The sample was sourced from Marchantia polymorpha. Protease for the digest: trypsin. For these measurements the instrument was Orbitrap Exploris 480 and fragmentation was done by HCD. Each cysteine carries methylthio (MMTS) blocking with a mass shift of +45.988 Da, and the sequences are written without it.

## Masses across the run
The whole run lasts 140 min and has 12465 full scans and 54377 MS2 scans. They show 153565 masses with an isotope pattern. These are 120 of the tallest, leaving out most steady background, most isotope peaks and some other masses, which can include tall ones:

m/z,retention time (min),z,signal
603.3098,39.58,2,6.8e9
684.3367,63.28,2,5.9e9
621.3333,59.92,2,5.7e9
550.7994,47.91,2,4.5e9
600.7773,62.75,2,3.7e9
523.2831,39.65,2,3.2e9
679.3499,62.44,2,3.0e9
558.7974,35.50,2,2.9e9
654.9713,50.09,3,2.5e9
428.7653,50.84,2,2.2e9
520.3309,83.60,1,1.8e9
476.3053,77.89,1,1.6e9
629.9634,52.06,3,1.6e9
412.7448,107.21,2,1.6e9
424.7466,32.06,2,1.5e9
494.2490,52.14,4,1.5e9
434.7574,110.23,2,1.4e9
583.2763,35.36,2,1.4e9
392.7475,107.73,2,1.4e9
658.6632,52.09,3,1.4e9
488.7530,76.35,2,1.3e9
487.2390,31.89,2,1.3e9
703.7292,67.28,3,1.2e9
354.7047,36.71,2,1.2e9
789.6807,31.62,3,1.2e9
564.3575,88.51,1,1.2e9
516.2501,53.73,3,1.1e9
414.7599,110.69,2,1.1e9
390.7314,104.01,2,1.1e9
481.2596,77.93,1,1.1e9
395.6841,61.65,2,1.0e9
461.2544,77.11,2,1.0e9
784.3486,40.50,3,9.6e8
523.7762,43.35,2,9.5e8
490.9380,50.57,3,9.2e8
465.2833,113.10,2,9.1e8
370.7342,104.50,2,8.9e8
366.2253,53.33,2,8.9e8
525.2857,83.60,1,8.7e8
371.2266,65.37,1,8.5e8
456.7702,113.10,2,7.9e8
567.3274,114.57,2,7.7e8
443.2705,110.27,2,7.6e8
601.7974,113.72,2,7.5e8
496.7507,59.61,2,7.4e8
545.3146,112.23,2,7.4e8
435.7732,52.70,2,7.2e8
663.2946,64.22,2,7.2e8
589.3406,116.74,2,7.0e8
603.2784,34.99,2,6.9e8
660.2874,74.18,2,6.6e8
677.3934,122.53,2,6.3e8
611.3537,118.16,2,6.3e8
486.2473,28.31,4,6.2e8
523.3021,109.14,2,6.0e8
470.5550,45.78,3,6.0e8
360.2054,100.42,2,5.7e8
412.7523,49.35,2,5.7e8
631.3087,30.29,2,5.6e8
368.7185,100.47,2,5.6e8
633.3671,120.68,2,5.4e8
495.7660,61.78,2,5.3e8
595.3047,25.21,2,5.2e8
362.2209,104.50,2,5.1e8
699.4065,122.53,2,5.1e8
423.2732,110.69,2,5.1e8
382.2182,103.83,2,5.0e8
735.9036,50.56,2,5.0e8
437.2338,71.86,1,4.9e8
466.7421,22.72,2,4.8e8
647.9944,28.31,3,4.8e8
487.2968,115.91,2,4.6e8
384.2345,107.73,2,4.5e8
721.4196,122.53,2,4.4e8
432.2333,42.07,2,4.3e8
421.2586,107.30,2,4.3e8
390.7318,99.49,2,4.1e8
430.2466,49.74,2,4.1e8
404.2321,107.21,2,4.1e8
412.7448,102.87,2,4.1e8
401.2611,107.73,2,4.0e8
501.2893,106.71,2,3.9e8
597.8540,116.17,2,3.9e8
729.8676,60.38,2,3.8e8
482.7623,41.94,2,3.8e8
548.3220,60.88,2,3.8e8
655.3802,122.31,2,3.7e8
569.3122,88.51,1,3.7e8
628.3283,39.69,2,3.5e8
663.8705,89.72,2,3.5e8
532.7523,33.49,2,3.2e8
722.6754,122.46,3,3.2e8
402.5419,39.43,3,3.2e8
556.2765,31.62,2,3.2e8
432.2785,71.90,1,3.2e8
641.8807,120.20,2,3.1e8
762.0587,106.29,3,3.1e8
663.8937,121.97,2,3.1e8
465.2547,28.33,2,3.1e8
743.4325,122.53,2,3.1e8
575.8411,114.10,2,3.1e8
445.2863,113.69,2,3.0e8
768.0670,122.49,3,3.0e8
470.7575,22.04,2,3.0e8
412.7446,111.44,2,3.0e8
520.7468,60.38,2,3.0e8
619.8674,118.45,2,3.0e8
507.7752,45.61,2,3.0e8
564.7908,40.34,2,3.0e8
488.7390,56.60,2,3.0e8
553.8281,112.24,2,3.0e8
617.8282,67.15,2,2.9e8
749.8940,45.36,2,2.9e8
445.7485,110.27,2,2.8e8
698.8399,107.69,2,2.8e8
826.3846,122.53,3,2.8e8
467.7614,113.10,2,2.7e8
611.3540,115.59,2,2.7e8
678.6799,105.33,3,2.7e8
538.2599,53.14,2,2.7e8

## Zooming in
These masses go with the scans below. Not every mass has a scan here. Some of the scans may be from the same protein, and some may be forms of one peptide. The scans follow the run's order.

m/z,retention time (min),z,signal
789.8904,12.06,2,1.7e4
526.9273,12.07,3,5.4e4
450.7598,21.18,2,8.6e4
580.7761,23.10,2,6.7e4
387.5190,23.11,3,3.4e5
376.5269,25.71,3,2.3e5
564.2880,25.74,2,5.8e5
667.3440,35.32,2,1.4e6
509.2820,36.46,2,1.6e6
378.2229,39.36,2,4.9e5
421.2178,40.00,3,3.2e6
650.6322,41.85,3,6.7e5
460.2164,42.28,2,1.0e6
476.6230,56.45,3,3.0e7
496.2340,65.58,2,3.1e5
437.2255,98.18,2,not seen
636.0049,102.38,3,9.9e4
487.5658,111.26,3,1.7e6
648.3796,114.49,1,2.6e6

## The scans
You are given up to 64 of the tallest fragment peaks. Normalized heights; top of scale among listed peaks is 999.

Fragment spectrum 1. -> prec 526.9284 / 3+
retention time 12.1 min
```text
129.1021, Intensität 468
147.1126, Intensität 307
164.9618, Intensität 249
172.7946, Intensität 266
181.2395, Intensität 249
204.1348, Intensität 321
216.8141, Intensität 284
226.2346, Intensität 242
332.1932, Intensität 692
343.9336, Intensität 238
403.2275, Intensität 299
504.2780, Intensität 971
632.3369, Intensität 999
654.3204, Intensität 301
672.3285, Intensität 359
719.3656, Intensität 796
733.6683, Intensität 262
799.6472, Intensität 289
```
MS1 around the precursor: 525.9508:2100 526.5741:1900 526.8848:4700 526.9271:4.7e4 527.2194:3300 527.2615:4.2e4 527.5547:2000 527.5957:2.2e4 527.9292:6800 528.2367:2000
Annotated peaks: 147.1126 is y1 +K, 204.1348 is y2 +G, 332.1932 is y4 +GA, 403.2275 is y5 +A, 504.2780 is y6 +T, 632.3369 is y8 +GA, 719.3656 is y9 +S, 672.3285 is b6, 129.1021 is y1-H2O, 654.3204 is b6-H2O
Proposed sequence: KQQESASTSGATAGAGK
Confidence: firm
Competing matches: none found
Source protein: Signal recognition particle 19 kDa protein (AXG93_2601s1080, A0A176VVA1)

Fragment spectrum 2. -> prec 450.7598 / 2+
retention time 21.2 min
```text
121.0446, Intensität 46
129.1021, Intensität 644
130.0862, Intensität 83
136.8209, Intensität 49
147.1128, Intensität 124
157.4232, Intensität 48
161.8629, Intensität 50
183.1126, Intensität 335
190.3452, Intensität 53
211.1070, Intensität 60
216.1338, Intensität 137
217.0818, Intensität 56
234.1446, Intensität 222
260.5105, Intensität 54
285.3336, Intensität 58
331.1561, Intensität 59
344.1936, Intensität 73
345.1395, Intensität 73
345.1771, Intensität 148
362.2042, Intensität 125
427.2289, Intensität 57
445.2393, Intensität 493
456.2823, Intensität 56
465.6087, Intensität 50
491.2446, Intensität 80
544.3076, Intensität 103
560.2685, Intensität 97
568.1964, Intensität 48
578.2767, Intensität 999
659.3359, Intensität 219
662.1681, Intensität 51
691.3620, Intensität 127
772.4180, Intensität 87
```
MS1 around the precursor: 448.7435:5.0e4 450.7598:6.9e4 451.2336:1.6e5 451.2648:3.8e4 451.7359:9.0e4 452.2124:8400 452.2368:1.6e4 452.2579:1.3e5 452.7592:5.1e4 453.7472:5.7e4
Annotated peaks: 147.1128 is y1 +K, 234.1446 is y2 +S, 445.2393 is y4 +PN, 544.3076 is y5 +V, 659.3359 is y6 +D, 772.4180 is y7 +I, 456.2823 is b4, 129.1021 is y1-H2O, 130.0862 is y1-NH3, 216.1338 is y2-H2O, 427.2289 is y4-H2O
Proposed sequence: KIDVPNSK
Confidence: firm
Competing matches: none found
Source protein: K Homology domain-containing protein (AXG93_1440s1180, A0A176W3H9)

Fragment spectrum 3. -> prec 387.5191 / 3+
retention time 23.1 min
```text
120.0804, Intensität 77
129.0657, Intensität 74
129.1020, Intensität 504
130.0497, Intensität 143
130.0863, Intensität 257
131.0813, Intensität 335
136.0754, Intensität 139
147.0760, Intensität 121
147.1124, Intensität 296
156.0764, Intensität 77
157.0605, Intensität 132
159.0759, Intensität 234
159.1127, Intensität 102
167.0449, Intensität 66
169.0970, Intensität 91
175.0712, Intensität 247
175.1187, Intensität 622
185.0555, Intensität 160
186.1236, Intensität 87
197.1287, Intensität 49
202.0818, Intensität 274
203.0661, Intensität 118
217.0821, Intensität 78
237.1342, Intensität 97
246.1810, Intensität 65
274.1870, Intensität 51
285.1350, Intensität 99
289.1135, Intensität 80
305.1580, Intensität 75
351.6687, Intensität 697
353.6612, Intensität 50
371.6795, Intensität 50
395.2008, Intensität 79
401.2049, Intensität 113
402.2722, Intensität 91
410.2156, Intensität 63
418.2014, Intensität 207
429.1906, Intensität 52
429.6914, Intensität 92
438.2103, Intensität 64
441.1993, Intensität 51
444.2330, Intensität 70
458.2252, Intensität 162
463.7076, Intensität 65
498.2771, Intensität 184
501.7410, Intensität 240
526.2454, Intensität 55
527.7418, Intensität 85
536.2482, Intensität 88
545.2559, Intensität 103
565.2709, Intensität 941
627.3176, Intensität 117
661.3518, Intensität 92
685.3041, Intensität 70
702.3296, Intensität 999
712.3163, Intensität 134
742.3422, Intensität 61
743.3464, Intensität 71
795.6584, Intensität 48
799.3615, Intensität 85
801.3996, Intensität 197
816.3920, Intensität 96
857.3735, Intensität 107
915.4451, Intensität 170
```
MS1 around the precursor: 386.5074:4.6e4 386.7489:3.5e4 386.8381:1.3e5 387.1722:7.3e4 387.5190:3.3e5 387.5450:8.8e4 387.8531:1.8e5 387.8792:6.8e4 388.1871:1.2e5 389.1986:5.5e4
Annotated peaks: 175.1187 is y1 +R, 418.2014 is y3 +QD, 565.2709 is y4 +F, 702.3296 is y5 +H, 351.6687 is y5++, 801.3996 is y6 +V, 401.2049 is y6++, 915.4451 is y7 +N, 458.2252 is y7++, 501.7410 is y8++ +S, 545.2559 is y9++ +S, 159.0759 is b2 +AS, 743.3464 is b7, 685.3041 is y5-NH3, 536.2482 is y9-H2O++, 131.0813 is a2, 147.0760 is int SS-CO, 157.0605 is int SS-H2O, 175.0712 is int SS, 202.0818 is int SN, 237.1342 is int VH, 285.1350 is int HF, 289.1135 is int SSN, 438.2103 is int SNVH, 120.0804 is imm F
Proposed sequence: ASSNVHFQDR
Confidence: firm
Competing matches: none found
Source protein: ATP-dependent (S)-NAD(P)H-hydrate dehydratase (AXG93_3296s1040, A0A176WLT7)
Looks chimeric with: DSVDDESHVR, charge 3, m/z 386.84; its peaks: 203.0661 is b2, 274.1870 is y2, 498.2771 is y4, 627.3176 is y5, 742.3422 is y6, 857.3735 is y7

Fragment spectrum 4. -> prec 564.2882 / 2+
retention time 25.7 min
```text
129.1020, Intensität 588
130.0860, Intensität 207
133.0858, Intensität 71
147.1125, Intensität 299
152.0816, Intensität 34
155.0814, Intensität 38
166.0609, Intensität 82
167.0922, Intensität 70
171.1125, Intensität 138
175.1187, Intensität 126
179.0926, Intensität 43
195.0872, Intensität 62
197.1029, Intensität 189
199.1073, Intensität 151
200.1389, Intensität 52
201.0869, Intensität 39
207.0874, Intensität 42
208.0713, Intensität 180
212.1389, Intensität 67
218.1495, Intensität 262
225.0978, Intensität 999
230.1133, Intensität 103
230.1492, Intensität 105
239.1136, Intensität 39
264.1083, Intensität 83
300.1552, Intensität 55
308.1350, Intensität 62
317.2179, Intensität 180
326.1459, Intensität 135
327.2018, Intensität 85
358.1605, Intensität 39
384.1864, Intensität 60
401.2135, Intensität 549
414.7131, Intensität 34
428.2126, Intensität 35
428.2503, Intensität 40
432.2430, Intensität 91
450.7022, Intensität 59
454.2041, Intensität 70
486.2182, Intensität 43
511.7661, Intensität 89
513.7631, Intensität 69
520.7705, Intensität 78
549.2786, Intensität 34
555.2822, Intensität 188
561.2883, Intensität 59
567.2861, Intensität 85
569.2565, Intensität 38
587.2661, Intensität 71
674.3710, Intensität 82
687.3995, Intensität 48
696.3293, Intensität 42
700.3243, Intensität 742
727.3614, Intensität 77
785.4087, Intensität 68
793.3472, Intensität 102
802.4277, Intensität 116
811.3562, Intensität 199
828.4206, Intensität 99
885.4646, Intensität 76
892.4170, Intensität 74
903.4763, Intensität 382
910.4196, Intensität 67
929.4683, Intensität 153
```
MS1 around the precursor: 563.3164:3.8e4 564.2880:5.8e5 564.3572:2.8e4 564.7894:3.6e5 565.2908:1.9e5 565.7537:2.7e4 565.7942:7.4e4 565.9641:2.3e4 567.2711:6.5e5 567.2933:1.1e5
Annotated peaks: 147.1125 is y1 +K, 218.1495 is y2 +A, 317.2179 is y3 +V, 432.2430 is y4 +D, 561.2883 is y5 +E, 674.3710 is y6 +I, 802.4277 is y7 +Q, 903.4763 is y8 +T, 520.7705 is y9++ +H, 225.0978 is b2 +SH, 326.1459 is b3 +T, 454.2041 is b4 +Q, 567.2861 is b5 +I, 696.3293 is b6 +E, 811.3562 is b7 +D, 910.4196 is b8 +V, 129.1020 is y1-H2O, 130.0860 is y1-NH3, 200.1389 is y2-H2O, 785.4087 is y7-NH3, 885.4646 is y8-H2O, 511.7661 is y9-H2O++, 207.0874 is b2-H2O, 308.1350 is b3-H2O, 549.2786 is b5-H2O, 793.3472 is b7-H2O, 892.4170 is b8-H2O, 197.1029 is a2, 555.2822 is parent-H2O++, 171.1125 is int VA, 230.1133 is int TQ, 239.1136 is int HT, 358.1605 is int IED, 486.2182 is int QIED
Proposed sequence: SHTQIEDVAK
Confidence: firm
Competing matches: none found
Source protein: Methyltransferase (AXG93_1976s1570, A0A176VDS3)

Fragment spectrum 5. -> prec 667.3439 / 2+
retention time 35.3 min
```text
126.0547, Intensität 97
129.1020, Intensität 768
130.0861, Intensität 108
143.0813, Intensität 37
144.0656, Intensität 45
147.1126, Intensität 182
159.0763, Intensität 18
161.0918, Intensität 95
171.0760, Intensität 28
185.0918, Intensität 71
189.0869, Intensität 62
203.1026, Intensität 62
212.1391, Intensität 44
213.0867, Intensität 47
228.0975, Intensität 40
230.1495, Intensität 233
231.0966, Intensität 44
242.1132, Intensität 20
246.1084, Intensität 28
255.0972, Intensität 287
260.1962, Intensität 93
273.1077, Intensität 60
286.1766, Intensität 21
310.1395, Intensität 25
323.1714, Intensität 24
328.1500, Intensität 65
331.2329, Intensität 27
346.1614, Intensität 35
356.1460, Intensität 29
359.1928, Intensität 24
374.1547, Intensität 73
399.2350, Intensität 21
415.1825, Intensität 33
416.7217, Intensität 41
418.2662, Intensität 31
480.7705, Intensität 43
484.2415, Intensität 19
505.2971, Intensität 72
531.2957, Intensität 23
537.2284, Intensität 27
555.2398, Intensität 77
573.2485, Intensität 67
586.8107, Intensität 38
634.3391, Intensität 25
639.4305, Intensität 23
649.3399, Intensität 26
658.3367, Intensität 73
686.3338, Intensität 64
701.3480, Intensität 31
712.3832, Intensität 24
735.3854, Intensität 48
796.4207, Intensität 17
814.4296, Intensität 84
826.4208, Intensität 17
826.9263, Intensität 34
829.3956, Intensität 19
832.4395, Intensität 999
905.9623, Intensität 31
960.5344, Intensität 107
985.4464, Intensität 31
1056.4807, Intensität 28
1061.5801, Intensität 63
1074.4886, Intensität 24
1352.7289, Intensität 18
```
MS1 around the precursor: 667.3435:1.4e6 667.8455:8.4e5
Annotated peaks: 147.1126 is y1 +K, 260.1962 is y2 +L, 331.2329 is y3 +A, 418.2662 is y4 +S, 505.2971 is y5 +S, 634.3391 is y6 +E, 735.3854 is y7 +T, 832.4395 is y8 +P, 416.7217 is y8++, 960.5344 is y9 +K, 480.7705 is y9++, 1061.5801 is y10 +T, 531.2957 is y10++, 144.0656 is b1 +(+42.01)-T, 273.1077 is b2 +E, 374.1547 is b3 +T, 829.3956 is b7, 1074.4886 is b10 +SSA, 129.1020 is y1-H2O, 130.0861 is y1-NH3, 359.1928 is y7-H2O++, 814.4296 is y8-H2O, 586.8107 is y11-H2O++, 255.0972 is b2-H2O, 356.1460 is b3-H2O, 484.2415 is b4-H2O, 985.4464 is b9-H2O, 1056.4807 is b10-H2O, 346.1614 is a3, 658.3367 is parent-H2O++, 159.0763 is int SA, 203.1026 is int ET-CO, 212.1391 is int TK-H2O, 213.0867 is int ET-H2O, 228.0975 is int SSA-H2O, 230.1495 is int TK, 231.0966 is int ET, 246.1084 is int SSA, 310.1395 is int PTE-H2O, 328.1500 is int PTE, 415.1825 is int PTES, 573.2485 is int PTESSA
Proposed sequence: (+42.01)-TETKPTESSALK
Confidence: firm
Competing matches: none found
Source protein: GDP-mannose 4,6-dehydratase (AXG93_673s1280, A0A176WK22)

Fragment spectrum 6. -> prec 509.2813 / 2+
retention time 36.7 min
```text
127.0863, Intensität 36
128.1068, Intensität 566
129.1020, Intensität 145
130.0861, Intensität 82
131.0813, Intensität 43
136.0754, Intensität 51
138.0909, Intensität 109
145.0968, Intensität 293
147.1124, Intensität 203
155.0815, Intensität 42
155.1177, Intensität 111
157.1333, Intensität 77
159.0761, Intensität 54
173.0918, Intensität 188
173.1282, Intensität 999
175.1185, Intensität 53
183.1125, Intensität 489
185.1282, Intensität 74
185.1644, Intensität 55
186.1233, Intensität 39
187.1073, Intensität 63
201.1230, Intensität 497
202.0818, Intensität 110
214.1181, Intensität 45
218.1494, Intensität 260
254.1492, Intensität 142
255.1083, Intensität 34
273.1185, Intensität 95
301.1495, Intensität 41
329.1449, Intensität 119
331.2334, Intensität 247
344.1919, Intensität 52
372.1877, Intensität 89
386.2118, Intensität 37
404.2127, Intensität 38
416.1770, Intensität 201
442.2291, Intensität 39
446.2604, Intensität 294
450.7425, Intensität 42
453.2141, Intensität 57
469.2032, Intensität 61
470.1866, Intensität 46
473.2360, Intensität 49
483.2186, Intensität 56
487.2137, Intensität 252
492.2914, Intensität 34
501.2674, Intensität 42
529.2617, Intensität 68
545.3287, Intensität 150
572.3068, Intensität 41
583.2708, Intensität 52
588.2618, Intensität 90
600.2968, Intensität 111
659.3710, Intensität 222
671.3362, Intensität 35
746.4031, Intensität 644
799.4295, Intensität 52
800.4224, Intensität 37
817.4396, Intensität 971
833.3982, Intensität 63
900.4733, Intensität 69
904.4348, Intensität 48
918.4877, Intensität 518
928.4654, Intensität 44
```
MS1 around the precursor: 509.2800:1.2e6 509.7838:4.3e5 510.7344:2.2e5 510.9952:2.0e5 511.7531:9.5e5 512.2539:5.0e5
Annotated peaks: 147.1124 is y1 +K, 218.1494 is y2 +A, 331.2334 is y3 +I, 446.2604 is y4 +D, 545.3287 is y5 +V, 659.3710 is y6 +N, 746.4031 is y7 +S, 817.4396 is y8 +A, 918.4877 is y9 +T, 201.1230 is b2 +VT, 473.2360 is b5 +ASN, 572.3068 is b6 +V, 129.1020 is y1-H2O, 130.0861 is y1-NH3, 799.4295 is y8-H2O, 900.4733 is y9-H2O, 450.7425 is y9-H2O++, 183.1125 is b2-H2O, 254.1492 is b3-H2O, 173.1282 is a2, 131.0813 is int AS-CO, 145.0968 is int TA-CO, 155.0815 is int TA-H2O, 157.1333 is int IA-CO, 159.0761 is int AS, 173.0918 is int TA, 185.1282 is int IA, 186.1233 is int NV-CO, 202.0818 is int SN, 214.1181 is int NV, 255.1083 is int ASN-H2O, 273.1185 is int ASN, 301.1495 is int SNV, 329.1449 is int NVD, 372.1877 is int ASNV, 416.1770 is int SNVD, 442.2291 is int NVDI
Proposed sequence: VTASNVDIAK
Confidence: firm
Competing matches: none found
Source protein: Proteasome subunit alpha type (AXG93_473s1150, A0A176W2E7)

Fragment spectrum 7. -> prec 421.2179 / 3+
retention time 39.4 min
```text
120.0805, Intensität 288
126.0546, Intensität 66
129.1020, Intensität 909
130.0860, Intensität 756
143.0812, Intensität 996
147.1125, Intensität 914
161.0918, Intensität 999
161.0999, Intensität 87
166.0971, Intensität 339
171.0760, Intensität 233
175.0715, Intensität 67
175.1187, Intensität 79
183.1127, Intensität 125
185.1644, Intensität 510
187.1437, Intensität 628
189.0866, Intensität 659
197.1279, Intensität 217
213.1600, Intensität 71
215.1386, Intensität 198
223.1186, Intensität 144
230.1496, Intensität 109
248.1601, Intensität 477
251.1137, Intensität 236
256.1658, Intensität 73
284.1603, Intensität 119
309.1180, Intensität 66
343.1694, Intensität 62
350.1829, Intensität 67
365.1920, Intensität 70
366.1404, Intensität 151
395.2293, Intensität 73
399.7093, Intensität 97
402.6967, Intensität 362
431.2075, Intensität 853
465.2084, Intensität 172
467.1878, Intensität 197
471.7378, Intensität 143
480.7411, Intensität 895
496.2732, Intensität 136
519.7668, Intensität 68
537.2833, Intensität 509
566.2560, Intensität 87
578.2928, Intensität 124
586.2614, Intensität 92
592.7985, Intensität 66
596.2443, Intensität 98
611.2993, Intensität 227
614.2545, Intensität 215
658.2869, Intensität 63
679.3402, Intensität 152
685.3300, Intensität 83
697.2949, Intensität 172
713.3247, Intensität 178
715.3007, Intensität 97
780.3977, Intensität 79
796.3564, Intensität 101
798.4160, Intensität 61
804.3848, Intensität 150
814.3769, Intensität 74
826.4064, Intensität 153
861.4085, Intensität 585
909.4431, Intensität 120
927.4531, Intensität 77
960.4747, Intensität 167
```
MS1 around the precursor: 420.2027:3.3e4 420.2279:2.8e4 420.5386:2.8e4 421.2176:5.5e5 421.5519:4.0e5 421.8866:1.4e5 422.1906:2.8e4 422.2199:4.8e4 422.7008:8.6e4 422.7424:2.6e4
Annotated peaks: 175.1187 is y1 +R, 804.3848 is y7, 402.6967 is y7++, 861.4085 is y8 +G, 431.2075 is y8++, 960.4747 is y9 +V, 480.7411 is y9++, 537.2833 is y10++ +L, 189.0866 is b2 +TS, 471.7378 is y9-H2O++, 171.0760 is b2-H2O, 284.1603 is b3-H2O, 161.0918 is a2
Proposed sequence: TSLVGSKPCAPR
Confidence: good
Competing matches: none found
Source protein: Uncharacterized protein (AXG93_4461s1570, A0A176WSA5)

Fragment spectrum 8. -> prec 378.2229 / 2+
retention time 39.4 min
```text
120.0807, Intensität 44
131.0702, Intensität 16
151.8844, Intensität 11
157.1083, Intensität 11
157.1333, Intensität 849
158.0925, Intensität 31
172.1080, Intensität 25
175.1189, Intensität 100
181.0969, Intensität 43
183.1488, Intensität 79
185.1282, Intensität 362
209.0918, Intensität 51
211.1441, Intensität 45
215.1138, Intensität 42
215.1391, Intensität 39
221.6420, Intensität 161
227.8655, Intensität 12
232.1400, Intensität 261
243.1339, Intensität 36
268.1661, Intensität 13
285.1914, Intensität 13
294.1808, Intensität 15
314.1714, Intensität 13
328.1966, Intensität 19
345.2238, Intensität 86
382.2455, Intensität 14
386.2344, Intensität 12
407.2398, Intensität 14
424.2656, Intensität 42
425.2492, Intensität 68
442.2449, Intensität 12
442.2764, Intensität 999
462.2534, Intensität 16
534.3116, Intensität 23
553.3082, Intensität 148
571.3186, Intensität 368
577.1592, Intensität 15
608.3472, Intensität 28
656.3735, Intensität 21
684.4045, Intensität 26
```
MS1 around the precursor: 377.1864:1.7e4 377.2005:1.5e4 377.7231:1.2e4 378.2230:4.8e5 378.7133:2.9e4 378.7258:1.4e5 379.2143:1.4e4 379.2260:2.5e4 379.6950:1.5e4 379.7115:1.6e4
Annotated peaks: 175.1189 is y1 +R, 232.1400 is y2 +G, 345.2238 is y3 +I, 442.2764 is y4 +P, 221.6420 is y4++, 571.3186 is y5 +E, 684.4045 is y6 +L, 185.1282 is b2 +AL, 314.1714 is b3 +E, 157.1083 is y1-H2O, 158.0925 is y1-NH3, 215.1138 is y2-NH3, 328.1966 is y3-NH3, 424.2656 is y4-H2O, 425.2492 is y4-NH3, 553.3082 is y5-H2O, 157.1333 is a2, 183.1488 is int PI-CO, 211.1441 is int PI, 215.1391 is int LE-CO, 243.1339 is int LE, 268.1661 is int PIG
Proposed sequence: ALEPIGR
Confidence: firm
Competing matches: none found
Source protein: Uncharacterized protein (AXG93_3017s1120, A0A176WJ18)

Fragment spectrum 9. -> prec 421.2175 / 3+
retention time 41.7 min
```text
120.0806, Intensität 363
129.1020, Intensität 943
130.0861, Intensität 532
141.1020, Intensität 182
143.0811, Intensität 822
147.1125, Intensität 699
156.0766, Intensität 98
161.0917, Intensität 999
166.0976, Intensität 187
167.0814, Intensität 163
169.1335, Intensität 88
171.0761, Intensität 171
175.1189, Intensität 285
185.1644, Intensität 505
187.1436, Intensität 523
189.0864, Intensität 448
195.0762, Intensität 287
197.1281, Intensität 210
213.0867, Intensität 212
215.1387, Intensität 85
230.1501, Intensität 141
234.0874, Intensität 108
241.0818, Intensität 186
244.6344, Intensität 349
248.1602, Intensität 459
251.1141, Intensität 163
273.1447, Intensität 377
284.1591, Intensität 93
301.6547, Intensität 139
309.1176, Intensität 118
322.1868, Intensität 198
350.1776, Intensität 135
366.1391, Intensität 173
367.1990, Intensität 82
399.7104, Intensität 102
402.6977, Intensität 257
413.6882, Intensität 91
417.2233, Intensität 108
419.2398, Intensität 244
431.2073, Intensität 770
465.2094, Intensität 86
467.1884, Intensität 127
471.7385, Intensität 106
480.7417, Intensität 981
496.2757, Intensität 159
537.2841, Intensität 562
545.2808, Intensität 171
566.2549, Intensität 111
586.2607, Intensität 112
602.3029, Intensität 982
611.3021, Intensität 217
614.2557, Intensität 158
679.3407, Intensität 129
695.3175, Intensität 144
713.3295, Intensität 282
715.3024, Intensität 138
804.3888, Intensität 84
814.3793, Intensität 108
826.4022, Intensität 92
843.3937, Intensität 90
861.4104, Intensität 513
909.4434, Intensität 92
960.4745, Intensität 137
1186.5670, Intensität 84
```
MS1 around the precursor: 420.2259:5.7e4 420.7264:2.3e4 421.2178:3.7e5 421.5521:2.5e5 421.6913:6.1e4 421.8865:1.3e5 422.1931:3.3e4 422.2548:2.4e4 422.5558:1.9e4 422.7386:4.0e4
Same precursor as scan 7, but 2 min later. Shared peaks include scan 7's y1, y7, y7++, y8, y8++, y9, y9++ and y10++.
Annotated peaks: 175.1189 is y1 +R, 804.3888 is y7, 402.6977 is y7++, 861.4104 is y8 +G, 431.2073 is y8++, 960.4745 is y9 +V, 480.7417 is y9++, 537.2841 is y10++ +L, 189.0864 is b2 +TS, 843.3937 is y8-H2O, 471.7385 is y9-H2O++, 171.0761 is b2-H2O, 284.1591 is b3-H2O, 161.0917 is a2
Proposed sequence: TSLVGSKPCAPR
Confidence: good
Competing matches: none found
Source protein: Uncharacterized protein (AXG93_4461s1570, A0A176WSA5)

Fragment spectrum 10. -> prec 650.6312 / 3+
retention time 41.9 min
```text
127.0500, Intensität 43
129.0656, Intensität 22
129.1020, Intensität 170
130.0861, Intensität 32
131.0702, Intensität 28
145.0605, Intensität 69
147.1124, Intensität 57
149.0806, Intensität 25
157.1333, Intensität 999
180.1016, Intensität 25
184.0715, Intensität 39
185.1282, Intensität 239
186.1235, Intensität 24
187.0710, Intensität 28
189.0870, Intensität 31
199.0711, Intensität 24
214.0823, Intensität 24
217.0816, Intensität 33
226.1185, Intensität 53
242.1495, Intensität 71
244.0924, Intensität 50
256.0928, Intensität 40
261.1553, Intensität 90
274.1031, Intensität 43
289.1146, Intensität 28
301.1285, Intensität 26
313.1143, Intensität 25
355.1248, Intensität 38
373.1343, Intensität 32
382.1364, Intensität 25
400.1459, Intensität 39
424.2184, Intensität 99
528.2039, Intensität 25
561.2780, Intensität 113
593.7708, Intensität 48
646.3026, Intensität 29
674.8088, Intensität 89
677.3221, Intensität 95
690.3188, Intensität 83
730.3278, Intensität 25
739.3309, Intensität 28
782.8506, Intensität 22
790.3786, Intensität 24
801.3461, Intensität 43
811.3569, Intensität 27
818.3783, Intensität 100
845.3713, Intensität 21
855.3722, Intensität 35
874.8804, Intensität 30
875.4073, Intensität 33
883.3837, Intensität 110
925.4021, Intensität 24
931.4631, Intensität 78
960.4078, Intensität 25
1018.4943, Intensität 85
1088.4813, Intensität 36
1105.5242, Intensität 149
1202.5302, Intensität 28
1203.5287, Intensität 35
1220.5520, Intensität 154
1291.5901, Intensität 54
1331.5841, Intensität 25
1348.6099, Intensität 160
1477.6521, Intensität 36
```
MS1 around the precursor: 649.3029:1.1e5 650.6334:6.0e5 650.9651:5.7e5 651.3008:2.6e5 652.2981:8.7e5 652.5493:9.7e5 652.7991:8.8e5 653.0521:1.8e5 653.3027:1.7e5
Annotated peaks: 147.1124 is y1 +K, 261.1553 is y2 +N, 424.2184 is y3 +Y, 561.2780 is y4 +H, 690.3188 is y5 +E, 818.3783 is y6 +Q, 931.4631 is y7 +L, 1018.4943 is y8 +S, 1105.5242 is y9 +S, 1220.5520 is y10 +D, 1291.5901 is y11 +A, 646.3026 is y11++, 1348.6099 is y12 +G, 674.8088 is y12++, 1477.6521 is y13 +E, 739.3309 is y13++, 782.8506 is y14++ +S, 811.3569 is y15++ +G, 883.3837 is y17++ +GS, 185.1282 is b2 +AI, 242.1495 is b3 +G, 129.1020 is y1-H2O, 130.0861 is y1-NH3, 801.3461 is y6-NH3, 1203.5287 is y10-NH3, 1331.5841 is y12-NH3, 157.1333 is a2, 127.0500 is int GS-H2O, 129.0656 is int GA, 145.0605 is int GS, 187.0710 is int EG, 189.0870 is int SE-CO, 199.0711 is int SE-H2O, 217.0816 is int SE, 244.0924 is int GAD, 256.0928 is int GSE-H2O, 274.1031 is int GSE, 289.1146 is int GSGS, 301.1285 is int HY, 373.1343 is int EGAD
Proposed sequence: AIGSGSEGADSSLQEHYNK
Confidence: firm
Competing matches: none found
Source protein: Proteasome subunit alpha type (AXG93_473s1150, A0A176W2E7)

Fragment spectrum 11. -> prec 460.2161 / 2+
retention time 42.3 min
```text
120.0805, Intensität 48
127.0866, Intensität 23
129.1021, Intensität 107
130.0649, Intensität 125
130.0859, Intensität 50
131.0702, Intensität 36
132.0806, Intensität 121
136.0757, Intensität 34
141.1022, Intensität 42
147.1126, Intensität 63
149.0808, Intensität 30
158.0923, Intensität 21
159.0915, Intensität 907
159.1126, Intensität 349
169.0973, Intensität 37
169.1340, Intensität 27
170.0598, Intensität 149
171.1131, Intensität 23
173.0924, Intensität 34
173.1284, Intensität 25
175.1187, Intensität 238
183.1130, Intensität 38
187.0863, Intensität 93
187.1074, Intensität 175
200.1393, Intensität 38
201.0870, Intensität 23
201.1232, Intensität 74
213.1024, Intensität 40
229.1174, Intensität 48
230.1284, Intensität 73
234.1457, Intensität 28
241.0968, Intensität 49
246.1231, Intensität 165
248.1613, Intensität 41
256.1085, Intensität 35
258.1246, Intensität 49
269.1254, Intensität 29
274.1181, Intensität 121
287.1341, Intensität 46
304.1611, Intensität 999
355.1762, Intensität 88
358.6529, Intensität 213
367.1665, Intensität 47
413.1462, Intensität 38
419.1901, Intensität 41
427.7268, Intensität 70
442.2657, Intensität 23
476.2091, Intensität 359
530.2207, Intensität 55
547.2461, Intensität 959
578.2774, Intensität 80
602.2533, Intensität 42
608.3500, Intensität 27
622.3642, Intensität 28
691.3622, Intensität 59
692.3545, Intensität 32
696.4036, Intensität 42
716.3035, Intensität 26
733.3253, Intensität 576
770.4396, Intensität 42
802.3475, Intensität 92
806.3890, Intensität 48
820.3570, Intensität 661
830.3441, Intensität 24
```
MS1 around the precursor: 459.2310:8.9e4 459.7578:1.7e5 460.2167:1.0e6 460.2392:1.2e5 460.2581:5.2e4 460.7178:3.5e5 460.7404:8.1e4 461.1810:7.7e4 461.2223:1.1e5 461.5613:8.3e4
Annotated peaks: 175.1187 is y1 +R, 304.1611 is y2 +E, 419.1901 is y3 +D, 476.2091 is y4 +G, 547.2461 is y5 +A, 733.3253 is y6 +W, 367.1665 is y6++, 820.3570 is y7 +S, 187.1074 is b2 +VS, 158.0923 is y1-NH3, 287.1341 is y2-NH3, 530.2207 is y5-NH3, 716.3035 is y6-NH3, 358.6529 is y6-NH3++, 802.3475 is y7-H2O, 169.0973 is b2-H2O, 355.1762 is b3-H2O, 159.1126 is a2, 230.1284 is int WA-CO, 246.1231 is int SW-CO, 256.1085 is int SW-H2O, 258.1246 is int WA, 274.1181 is int SW, 159.0915 is imm W
Proposed sequence: VSWAGDER
Confidence: firm
Competing matches: none found
Source protein: Vacuolar protein sorting-associated protein 62 (AXG93_1104s1160, A0A176WL82)

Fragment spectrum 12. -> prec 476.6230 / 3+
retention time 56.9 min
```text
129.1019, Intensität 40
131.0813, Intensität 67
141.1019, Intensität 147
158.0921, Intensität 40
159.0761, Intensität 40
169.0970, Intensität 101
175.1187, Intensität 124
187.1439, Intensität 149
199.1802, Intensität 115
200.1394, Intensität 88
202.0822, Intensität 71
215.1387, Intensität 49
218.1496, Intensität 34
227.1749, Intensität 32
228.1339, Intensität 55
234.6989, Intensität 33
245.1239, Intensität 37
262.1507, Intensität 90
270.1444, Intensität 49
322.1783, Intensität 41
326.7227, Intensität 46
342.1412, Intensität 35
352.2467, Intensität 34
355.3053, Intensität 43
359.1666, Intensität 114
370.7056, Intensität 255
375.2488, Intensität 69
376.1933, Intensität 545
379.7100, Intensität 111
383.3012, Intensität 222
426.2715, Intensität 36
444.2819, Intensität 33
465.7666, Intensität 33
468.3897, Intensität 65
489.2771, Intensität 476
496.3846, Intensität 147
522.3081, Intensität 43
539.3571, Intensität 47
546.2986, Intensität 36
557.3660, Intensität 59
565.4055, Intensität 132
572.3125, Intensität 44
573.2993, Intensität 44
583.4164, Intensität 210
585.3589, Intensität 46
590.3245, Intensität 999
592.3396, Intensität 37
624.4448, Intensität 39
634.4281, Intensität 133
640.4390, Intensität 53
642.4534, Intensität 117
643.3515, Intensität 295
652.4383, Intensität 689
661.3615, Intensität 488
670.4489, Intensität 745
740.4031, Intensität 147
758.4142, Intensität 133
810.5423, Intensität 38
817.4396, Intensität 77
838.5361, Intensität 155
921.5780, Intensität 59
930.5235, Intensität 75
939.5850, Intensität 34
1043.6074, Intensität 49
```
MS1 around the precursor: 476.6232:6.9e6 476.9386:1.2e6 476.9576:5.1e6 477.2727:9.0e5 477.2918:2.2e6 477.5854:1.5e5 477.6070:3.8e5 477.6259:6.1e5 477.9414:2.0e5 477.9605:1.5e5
Annotated peaks: 175.1187 is y1 +R, 262.1507 is y2 +S, 590.3245 is y6, 817.4396 is y9 +AGV, 930.5235 is y10 +L, 465.7666 is y10++, 1043.6074 is y11 +L, 522.3081 is y11++, 838.5361 is b9, 158.0921 is y1-NH3, 245.1239 is y2-NH3, 572.3125 is y6-H2O, 573.2993 is y6-NH3, 228.1339 is int AGV
Proposed sequence: LALSLLAGVAAVSSR
Confidence: tentative
Competing matches: none found
Source protein: 23 kDa subunit of oxygen evolving system of photosystem II (AXG93_3817s1310, A0A176W0G6), if the peptide is right

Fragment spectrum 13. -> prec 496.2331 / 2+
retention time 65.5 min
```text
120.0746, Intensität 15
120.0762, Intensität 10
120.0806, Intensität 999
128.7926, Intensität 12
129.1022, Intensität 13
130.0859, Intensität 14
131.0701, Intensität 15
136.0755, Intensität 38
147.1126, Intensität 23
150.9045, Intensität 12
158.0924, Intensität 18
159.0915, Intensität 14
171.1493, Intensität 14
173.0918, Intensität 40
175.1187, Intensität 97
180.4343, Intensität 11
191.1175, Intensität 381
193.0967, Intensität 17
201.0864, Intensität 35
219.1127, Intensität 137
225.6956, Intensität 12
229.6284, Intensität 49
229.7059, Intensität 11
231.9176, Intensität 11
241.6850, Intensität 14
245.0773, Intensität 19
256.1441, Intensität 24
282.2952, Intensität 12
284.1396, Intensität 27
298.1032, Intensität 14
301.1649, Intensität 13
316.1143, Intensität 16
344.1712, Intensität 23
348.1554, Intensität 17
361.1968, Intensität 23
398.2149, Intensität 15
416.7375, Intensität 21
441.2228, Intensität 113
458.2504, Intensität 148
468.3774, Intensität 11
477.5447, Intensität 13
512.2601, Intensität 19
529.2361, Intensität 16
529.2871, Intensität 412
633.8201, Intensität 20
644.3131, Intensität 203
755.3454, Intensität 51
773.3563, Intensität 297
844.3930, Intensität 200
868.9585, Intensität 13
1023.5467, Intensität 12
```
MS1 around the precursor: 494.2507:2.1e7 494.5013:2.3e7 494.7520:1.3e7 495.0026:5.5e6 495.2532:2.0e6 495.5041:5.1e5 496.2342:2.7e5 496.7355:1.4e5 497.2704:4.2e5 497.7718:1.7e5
Annotated peaks: 175.1187 is y1 +R, 361.1968 is y2 +W, 458.2504 is y3 +P, 529.2871 is y4 +A, 644.3131 is y5 +D, 773.3563 is y6 +E, 844.3930 is y7 +A, 219.1127 is b2 +FA, 348.1554 is b3 +E, 158.0924 is y1-NH3, 344.1712 is y2-NH3, 441.2228 is y3-NH3, 512.2601 is y4-NH3, 755.3454 is y6-H2O, 191.1175 is a2, 173.0918 is int AE-CO, 201.0864 is int AE, 245.0773 is int ED, 256.1441 is int PW-CO, 284.1396 is int PW, 298.1032 is int AED-H2O, 316.1143 is int AED, 120.0806 is imm F, 159.0915 is imm W
Proposed sequence: FAEDAPWR
Confidence: firm
Competing matches: none found
Source protein: Uncharacterized protein (AXG93_3017s1120, A0A176WJ18)

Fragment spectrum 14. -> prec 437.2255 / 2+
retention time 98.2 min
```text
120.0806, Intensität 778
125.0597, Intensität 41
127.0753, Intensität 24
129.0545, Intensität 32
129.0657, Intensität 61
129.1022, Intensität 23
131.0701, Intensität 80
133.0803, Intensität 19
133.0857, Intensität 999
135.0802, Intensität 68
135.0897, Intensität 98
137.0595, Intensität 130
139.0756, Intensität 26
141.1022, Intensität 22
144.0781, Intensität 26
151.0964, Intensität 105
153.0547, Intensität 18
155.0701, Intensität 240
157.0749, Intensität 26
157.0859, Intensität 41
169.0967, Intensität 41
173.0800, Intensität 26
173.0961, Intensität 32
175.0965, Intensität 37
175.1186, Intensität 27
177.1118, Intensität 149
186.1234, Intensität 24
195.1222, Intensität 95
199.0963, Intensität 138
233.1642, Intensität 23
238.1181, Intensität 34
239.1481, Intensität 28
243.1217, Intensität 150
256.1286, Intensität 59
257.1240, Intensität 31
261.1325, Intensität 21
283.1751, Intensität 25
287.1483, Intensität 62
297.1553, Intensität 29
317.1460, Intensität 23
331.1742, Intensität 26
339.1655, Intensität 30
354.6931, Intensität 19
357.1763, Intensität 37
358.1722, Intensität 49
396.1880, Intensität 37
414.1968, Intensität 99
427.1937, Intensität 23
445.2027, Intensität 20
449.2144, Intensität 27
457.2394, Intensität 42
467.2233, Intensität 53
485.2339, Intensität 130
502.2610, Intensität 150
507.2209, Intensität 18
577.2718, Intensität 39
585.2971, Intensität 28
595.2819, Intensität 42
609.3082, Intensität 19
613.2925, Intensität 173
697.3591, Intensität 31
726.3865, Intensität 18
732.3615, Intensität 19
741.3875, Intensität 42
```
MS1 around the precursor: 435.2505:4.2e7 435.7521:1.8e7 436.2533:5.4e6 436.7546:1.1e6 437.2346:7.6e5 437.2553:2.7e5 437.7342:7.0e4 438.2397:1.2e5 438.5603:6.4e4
Annotated peaks: no ion series assigned
Proposed sequence: no reliable match

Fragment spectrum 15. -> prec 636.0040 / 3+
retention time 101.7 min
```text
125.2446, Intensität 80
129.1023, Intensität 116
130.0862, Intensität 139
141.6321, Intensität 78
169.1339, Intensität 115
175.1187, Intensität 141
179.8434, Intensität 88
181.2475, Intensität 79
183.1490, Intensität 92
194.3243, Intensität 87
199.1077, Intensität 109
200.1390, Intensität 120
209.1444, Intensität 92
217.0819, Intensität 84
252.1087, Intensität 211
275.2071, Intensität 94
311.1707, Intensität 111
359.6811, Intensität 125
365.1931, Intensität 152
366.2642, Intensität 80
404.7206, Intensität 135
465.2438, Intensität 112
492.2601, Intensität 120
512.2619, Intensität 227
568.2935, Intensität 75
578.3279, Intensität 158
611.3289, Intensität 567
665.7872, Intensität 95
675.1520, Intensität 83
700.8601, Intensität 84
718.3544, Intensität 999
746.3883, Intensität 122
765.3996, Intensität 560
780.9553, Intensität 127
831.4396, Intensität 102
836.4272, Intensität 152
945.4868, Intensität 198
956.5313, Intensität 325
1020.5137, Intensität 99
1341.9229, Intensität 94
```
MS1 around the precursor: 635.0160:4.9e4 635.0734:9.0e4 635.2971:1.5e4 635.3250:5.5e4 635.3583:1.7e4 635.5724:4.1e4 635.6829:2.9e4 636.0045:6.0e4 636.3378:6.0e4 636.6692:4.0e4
Annotated peaks: 175.1187 is y1 +R, 492.2601 is y4 +SVM, 718.3544 is y6 +PE, 359.6811 is y6++, 831.4396 is y7 +I, 945.4868 is y8 +N, 252.1087 is b2 +NH, 365.1931 is b3 +L, 512.2619 is b4 +F, 611.3289 is b5 +V, 765.3996 is b7 +PG, 217.0819 is int ES, 311.1707 is int PVN, 465.2438 is int PGPVN, 578.3279 is int PGPVNI
Proposed sequence: NHLFVPGPVNIPESVMR
Confidence: firm
Competing matches: none found
Source protein: alanine--glyoxylate transaminase (Mp_1g21010, A0AAF6ASH8)

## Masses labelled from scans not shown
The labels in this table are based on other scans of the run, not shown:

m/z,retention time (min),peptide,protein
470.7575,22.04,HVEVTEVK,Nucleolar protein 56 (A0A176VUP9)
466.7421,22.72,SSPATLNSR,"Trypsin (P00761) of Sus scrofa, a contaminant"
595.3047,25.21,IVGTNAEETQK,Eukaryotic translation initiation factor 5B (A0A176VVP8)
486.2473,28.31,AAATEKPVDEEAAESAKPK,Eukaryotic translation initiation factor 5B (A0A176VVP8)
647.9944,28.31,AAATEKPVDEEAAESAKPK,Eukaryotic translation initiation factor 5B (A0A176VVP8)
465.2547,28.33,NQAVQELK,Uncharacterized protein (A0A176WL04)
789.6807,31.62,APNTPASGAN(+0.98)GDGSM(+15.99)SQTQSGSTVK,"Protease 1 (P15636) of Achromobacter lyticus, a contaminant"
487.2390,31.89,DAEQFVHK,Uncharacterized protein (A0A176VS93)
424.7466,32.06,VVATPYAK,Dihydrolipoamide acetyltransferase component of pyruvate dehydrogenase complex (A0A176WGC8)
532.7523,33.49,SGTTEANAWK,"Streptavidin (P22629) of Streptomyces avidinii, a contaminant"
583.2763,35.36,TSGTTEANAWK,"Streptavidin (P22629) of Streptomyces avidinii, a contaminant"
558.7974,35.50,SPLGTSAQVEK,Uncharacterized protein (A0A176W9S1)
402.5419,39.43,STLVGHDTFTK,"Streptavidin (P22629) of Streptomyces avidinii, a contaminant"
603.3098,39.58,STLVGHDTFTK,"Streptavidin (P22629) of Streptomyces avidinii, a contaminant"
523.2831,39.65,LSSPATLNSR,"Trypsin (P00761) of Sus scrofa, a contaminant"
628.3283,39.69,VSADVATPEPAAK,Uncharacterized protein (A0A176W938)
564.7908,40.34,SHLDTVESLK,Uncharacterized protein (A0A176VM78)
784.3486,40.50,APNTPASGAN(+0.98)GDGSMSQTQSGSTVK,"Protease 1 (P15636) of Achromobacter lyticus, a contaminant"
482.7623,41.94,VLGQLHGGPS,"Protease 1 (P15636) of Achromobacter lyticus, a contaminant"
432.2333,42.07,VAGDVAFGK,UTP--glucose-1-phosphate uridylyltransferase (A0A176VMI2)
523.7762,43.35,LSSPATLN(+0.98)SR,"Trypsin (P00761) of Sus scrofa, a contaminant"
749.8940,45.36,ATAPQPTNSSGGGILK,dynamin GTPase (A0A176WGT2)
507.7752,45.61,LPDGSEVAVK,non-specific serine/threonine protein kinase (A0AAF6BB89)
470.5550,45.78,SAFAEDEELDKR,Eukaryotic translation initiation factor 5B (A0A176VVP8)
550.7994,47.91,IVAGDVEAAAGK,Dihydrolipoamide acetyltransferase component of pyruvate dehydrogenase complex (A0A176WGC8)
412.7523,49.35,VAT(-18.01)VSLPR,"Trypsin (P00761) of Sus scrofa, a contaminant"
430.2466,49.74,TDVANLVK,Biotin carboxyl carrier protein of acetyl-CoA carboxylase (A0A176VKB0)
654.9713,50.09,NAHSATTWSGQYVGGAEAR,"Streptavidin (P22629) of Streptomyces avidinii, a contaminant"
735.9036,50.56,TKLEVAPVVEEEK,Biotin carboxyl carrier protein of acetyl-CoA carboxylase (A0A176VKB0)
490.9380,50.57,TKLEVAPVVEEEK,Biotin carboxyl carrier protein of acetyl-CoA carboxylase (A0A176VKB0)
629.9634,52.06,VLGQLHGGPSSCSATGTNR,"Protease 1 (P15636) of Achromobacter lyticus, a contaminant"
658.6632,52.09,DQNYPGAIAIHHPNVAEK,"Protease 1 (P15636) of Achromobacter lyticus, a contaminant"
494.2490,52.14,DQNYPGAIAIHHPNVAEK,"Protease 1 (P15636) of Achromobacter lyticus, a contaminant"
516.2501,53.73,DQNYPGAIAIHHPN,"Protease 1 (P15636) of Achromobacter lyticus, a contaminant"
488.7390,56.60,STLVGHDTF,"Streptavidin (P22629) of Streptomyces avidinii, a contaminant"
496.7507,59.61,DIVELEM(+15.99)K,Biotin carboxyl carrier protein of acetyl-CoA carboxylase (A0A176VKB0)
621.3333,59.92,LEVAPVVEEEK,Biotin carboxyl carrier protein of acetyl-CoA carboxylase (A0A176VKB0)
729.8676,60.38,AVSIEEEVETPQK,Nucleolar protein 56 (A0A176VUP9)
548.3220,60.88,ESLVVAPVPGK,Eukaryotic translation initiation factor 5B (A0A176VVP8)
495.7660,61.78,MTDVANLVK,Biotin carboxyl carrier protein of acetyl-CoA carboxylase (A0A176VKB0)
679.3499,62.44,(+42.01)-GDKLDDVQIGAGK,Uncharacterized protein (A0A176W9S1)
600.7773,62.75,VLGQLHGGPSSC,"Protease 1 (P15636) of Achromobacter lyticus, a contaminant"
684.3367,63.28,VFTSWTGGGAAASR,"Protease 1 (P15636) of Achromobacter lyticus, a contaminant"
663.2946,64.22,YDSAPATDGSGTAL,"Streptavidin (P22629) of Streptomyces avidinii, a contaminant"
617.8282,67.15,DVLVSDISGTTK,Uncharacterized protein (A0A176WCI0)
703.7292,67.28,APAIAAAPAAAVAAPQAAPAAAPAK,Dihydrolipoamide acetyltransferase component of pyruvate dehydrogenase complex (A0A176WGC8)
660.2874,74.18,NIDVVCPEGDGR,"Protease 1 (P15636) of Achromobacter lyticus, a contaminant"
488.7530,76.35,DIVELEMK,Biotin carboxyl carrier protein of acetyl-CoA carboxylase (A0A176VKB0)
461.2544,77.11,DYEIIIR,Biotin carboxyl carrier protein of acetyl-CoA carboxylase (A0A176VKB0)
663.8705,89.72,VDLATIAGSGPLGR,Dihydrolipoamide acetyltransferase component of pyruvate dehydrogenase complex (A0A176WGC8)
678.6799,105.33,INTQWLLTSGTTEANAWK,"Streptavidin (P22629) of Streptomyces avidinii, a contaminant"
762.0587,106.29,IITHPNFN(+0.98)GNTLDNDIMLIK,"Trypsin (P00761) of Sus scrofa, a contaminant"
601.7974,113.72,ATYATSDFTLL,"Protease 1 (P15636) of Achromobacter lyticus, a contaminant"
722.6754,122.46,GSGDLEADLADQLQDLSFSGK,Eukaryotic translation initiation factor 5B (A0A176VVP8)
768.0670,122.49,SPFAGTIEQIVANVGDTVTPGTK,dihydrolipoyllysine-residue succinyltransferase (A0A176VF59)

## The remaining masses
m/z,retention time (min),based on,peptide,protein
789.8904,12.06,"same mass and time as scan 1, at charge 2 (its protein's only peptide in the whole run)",KQQESASTSGATAGAGK,Signal recognition particle 19 kDa protein (A0A176VVA1) (rests on one peptide)
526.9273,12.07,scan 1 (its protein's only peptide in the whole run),KQQESASTSGATAGAGK,Signal recognition particle 19 kDa protein (A0A176VVA1) (rests on one peptide)
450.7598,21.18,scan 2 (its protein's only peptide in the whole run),KIDVPNSK,K Homology domain-containing protein (A0A176W3H9) (rests on one peptide)
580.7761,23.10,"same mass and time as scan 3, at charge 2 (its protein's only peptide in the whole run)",ASSNVHFQDR,ATP-dependent (S)-NAD(P)H-hydrate dehydratase (A0A176WLT7) (rests on one peptide)
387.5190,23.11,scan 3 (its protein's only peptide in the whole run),ASSNVHFQDR,ATP-dependent (S)-NAD(P)H-hydrate dehydratase (A0A176WLT7) (rests on one peptide)
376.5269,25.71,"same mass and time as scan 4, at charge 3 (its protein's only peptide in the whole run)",SHTQIEDVAK,Methyltransferase (A0A176VDS3) (rests on one peptide)
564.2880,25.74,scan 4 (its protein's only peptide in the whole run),SHTQIEDVAK,Methyltransferase (A0A176VDS3) (rests on one peptide)
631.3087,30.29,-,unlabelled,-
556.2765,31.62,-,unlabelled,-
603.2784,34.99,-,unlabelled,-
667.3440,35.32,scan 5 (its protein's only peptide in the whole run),(+42.01)-TETKPTESSALK,"GDP-mannose 4,6-dehydratase (A0A176WK22) (rests on one peptide)"
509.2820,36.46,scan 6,VTASNVDIAK,Proteasome subunit alpha type (A0A176W2E7)
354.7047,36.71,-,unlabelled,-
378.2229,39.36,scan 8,ALEPIGR,Uncharacterized protein (A0A176WJ18)
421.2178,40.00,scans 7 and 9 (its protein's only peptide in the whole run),TSLVGSKPCAPR,Uncharacterized protein (A0A176WSA5) (rests on one peptide)
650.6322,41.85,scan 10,AIGSGSEGADSSLQEHYNK,Proteasome subunit alpha type (A0A176W2E7)
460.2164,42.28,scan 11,VSWAGDER,Vacuolar protein sorting-associated protein 62 (A0A176WL82)
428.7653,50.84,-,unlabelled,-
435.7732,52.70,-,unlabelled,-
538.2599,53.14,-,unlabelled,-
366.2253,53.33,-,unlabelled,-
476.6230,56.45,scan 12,LALSLLAGVAAVSSR (uncertain),"23 kDa subunit of oxygen evolving system of photosystem II (A0A176W0G6), if the peptide is right"
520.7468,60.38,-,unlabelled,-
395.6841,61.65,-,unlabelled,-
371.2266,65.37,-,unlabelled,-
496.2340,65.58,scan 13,FAEDAPWR,Uncharacterized protein (A0A176WJ18)
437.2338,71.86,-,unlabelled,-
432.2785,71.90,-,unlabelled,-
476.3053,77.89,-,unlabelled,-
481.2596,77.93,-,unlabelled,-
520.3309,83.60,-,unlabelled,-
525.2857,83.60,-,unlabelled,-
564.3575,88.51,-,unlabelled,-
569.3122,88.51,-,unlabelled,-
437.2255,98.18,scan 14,unlabelled,-
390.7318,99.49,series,"probably a PEG-type polymer or detergent, one of a series with steps of C2H4O",-
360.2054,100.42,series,"probably a PEG-type polymer or detergent, one of a series with steps of C2H4O",-
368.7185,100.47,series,"probably a PEG-type polymer or detergent, one of a series with steps of C2H4O",-
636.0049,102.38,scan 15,NHLFVPGPVNIPESVMR,alanine--glyoxylate transaminase (A0AAF6ASH8)
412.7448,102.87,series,"probably a PEG-type polymer or detergent, one of a series with steps of C2H4O",-
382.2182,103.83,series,"probably a PEG-type polymer or detergent, one of a series with steps of C2H4O",-
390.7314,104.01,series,"probably a PEG-type polymer or detergent, one of a series with steps of C2H4O",-
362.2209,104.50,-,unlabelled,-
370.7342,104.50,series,"probably a PEG-type polymer or detergent, one of a series with steps of C2H4O",-
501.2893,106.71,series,"probably a PEG-type polymer or detergent, one of a series with steps of C2H4O",-
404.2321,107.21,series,"probably a PEG-type polymer or detergent, one of a series with steps of C2H4O",-
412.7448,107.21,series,"probably a PEG-type polymer or detergent, one of a series with steps of C2H4O",-
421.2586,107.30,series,"probably a PEG-type polymer or detergent, one of a series with steps of C2H4O",-
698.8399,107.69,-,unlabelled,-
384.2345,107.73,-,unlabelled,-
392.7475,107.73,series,"probably a PEG-type polymer or detergent, one of a series with steps of C2H4O",-
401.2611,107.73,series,"probably a PEG-type polymer or detergent, one of a series with steps of C2H4O",-
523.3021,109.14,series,"probably a PEG-type polymer or detergent, one of a series with steps of C2H4O",-
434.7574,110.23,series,"probably a PEG-type polymer or detergent, one of a series with steps of C2H4O",-
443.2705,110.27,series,"probably a PEG-type polymer or detergent, one of a series with steps of C2H4O",-
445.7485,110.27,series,"probably a PEG-type polymer or detergent, one of a series with steps of C2H4O",-
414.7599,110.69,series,"probably a PEG-type polymer or detergent, one of a series with steps of C2H4O",-
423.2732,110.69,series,"probably a PEG-type polymer or detergent, one of a series with steps of C2H4O",-
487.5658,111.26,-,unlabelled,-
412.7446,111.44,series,"probably a PEG-type polymer or detergent, one of a series with steps of C2H4O",-
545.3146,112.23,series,"probably a PEG-type polymer or detergent, one of a series with steps of C2H4O",-
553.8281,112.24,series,"probably a PEG-type polymer or detergent, one of a series with steps of C2H4O",-
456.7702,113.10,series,"probably a PEG-type polymer or detergent, one of a series with steps of C2H4O",-
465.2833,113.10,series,"probably a PEG-type polymer or detergent, one of a series with steps of C2H4O",-
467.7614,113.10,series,"probably a PEG-type polymer or detergent, one of a series with steps of C2H4O",-
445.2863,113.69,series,"probably a PEG-type polymer or detergent, one of a series with steps of C2H4O",-
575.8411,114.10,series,"probably a PEG-type polymer or detergent, one of a series with steps of C2H4O",-
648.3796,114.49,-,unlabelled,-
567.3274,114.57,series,"probably a PEG-type polymer or detergent, one of a series with steps of C2H4O",-
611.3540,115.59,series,"probably a PEG-type polymer or detergent, one of a series with steps of C2H4O",-
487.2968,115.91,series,"probably a PEG-type polymer or detergent, one of a series with steps of C2H4O",-
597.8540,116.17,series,"probably a PEG-type polymer or detergent, one of a series with steps of C2H4O",-
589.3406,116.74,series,"probably a PEG-type polymer or detergent, one of a series with steps of C2H4O",-
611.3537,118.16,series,"probably a PEG-type polymer or detergent, one of a series with steps of C2H4O",-
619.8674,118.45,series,"probably a PEG-type polymer or detergent, one of a series with steps of C2H4O",-
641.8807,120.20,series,"probably a PEG-type polymer or detergent, one of a series with steps of C2H4O",-
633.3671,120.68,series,"probably a PEG-type polymer or detergent, one of a series with steps of C2H4O",-
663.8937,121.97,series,"probably a PEG-type polymer or detergent, one of a series with steps of C2H4O",-
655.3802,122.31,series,"probably a PEG-type polymer or detergent, one of a series with steps of C2H4O",-
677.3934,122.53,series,"probably a PEG-type polymer or detergent, one of a series with steps of C2H4O",-
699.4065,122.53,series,"probably a PEG-type polymer or detergent, one of a series with steps of C2H4O",-
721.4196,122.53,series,"probably a PEG-type polymer or detergent, one of a series with steps of C2H4O",-
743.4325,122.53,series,"probably a PEG-type polymer or detergent, one of a series with steps of C2H4O",-
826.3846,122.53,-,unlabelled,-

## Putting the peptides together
- Scans 6 and 10: 2 peptides of Proteasome subunit alpha type (AXG93_473s1150, A0A176W2E7). These scans cover residues 167-185 and 208-217 of its 249 residues.
- Scans 8 and 13: 2 peptides of Uncharacterized protein (AXG93_3017s1120, A0A176WJ18). These scans cover residues 11-18 and 102-108 of its 131 residues.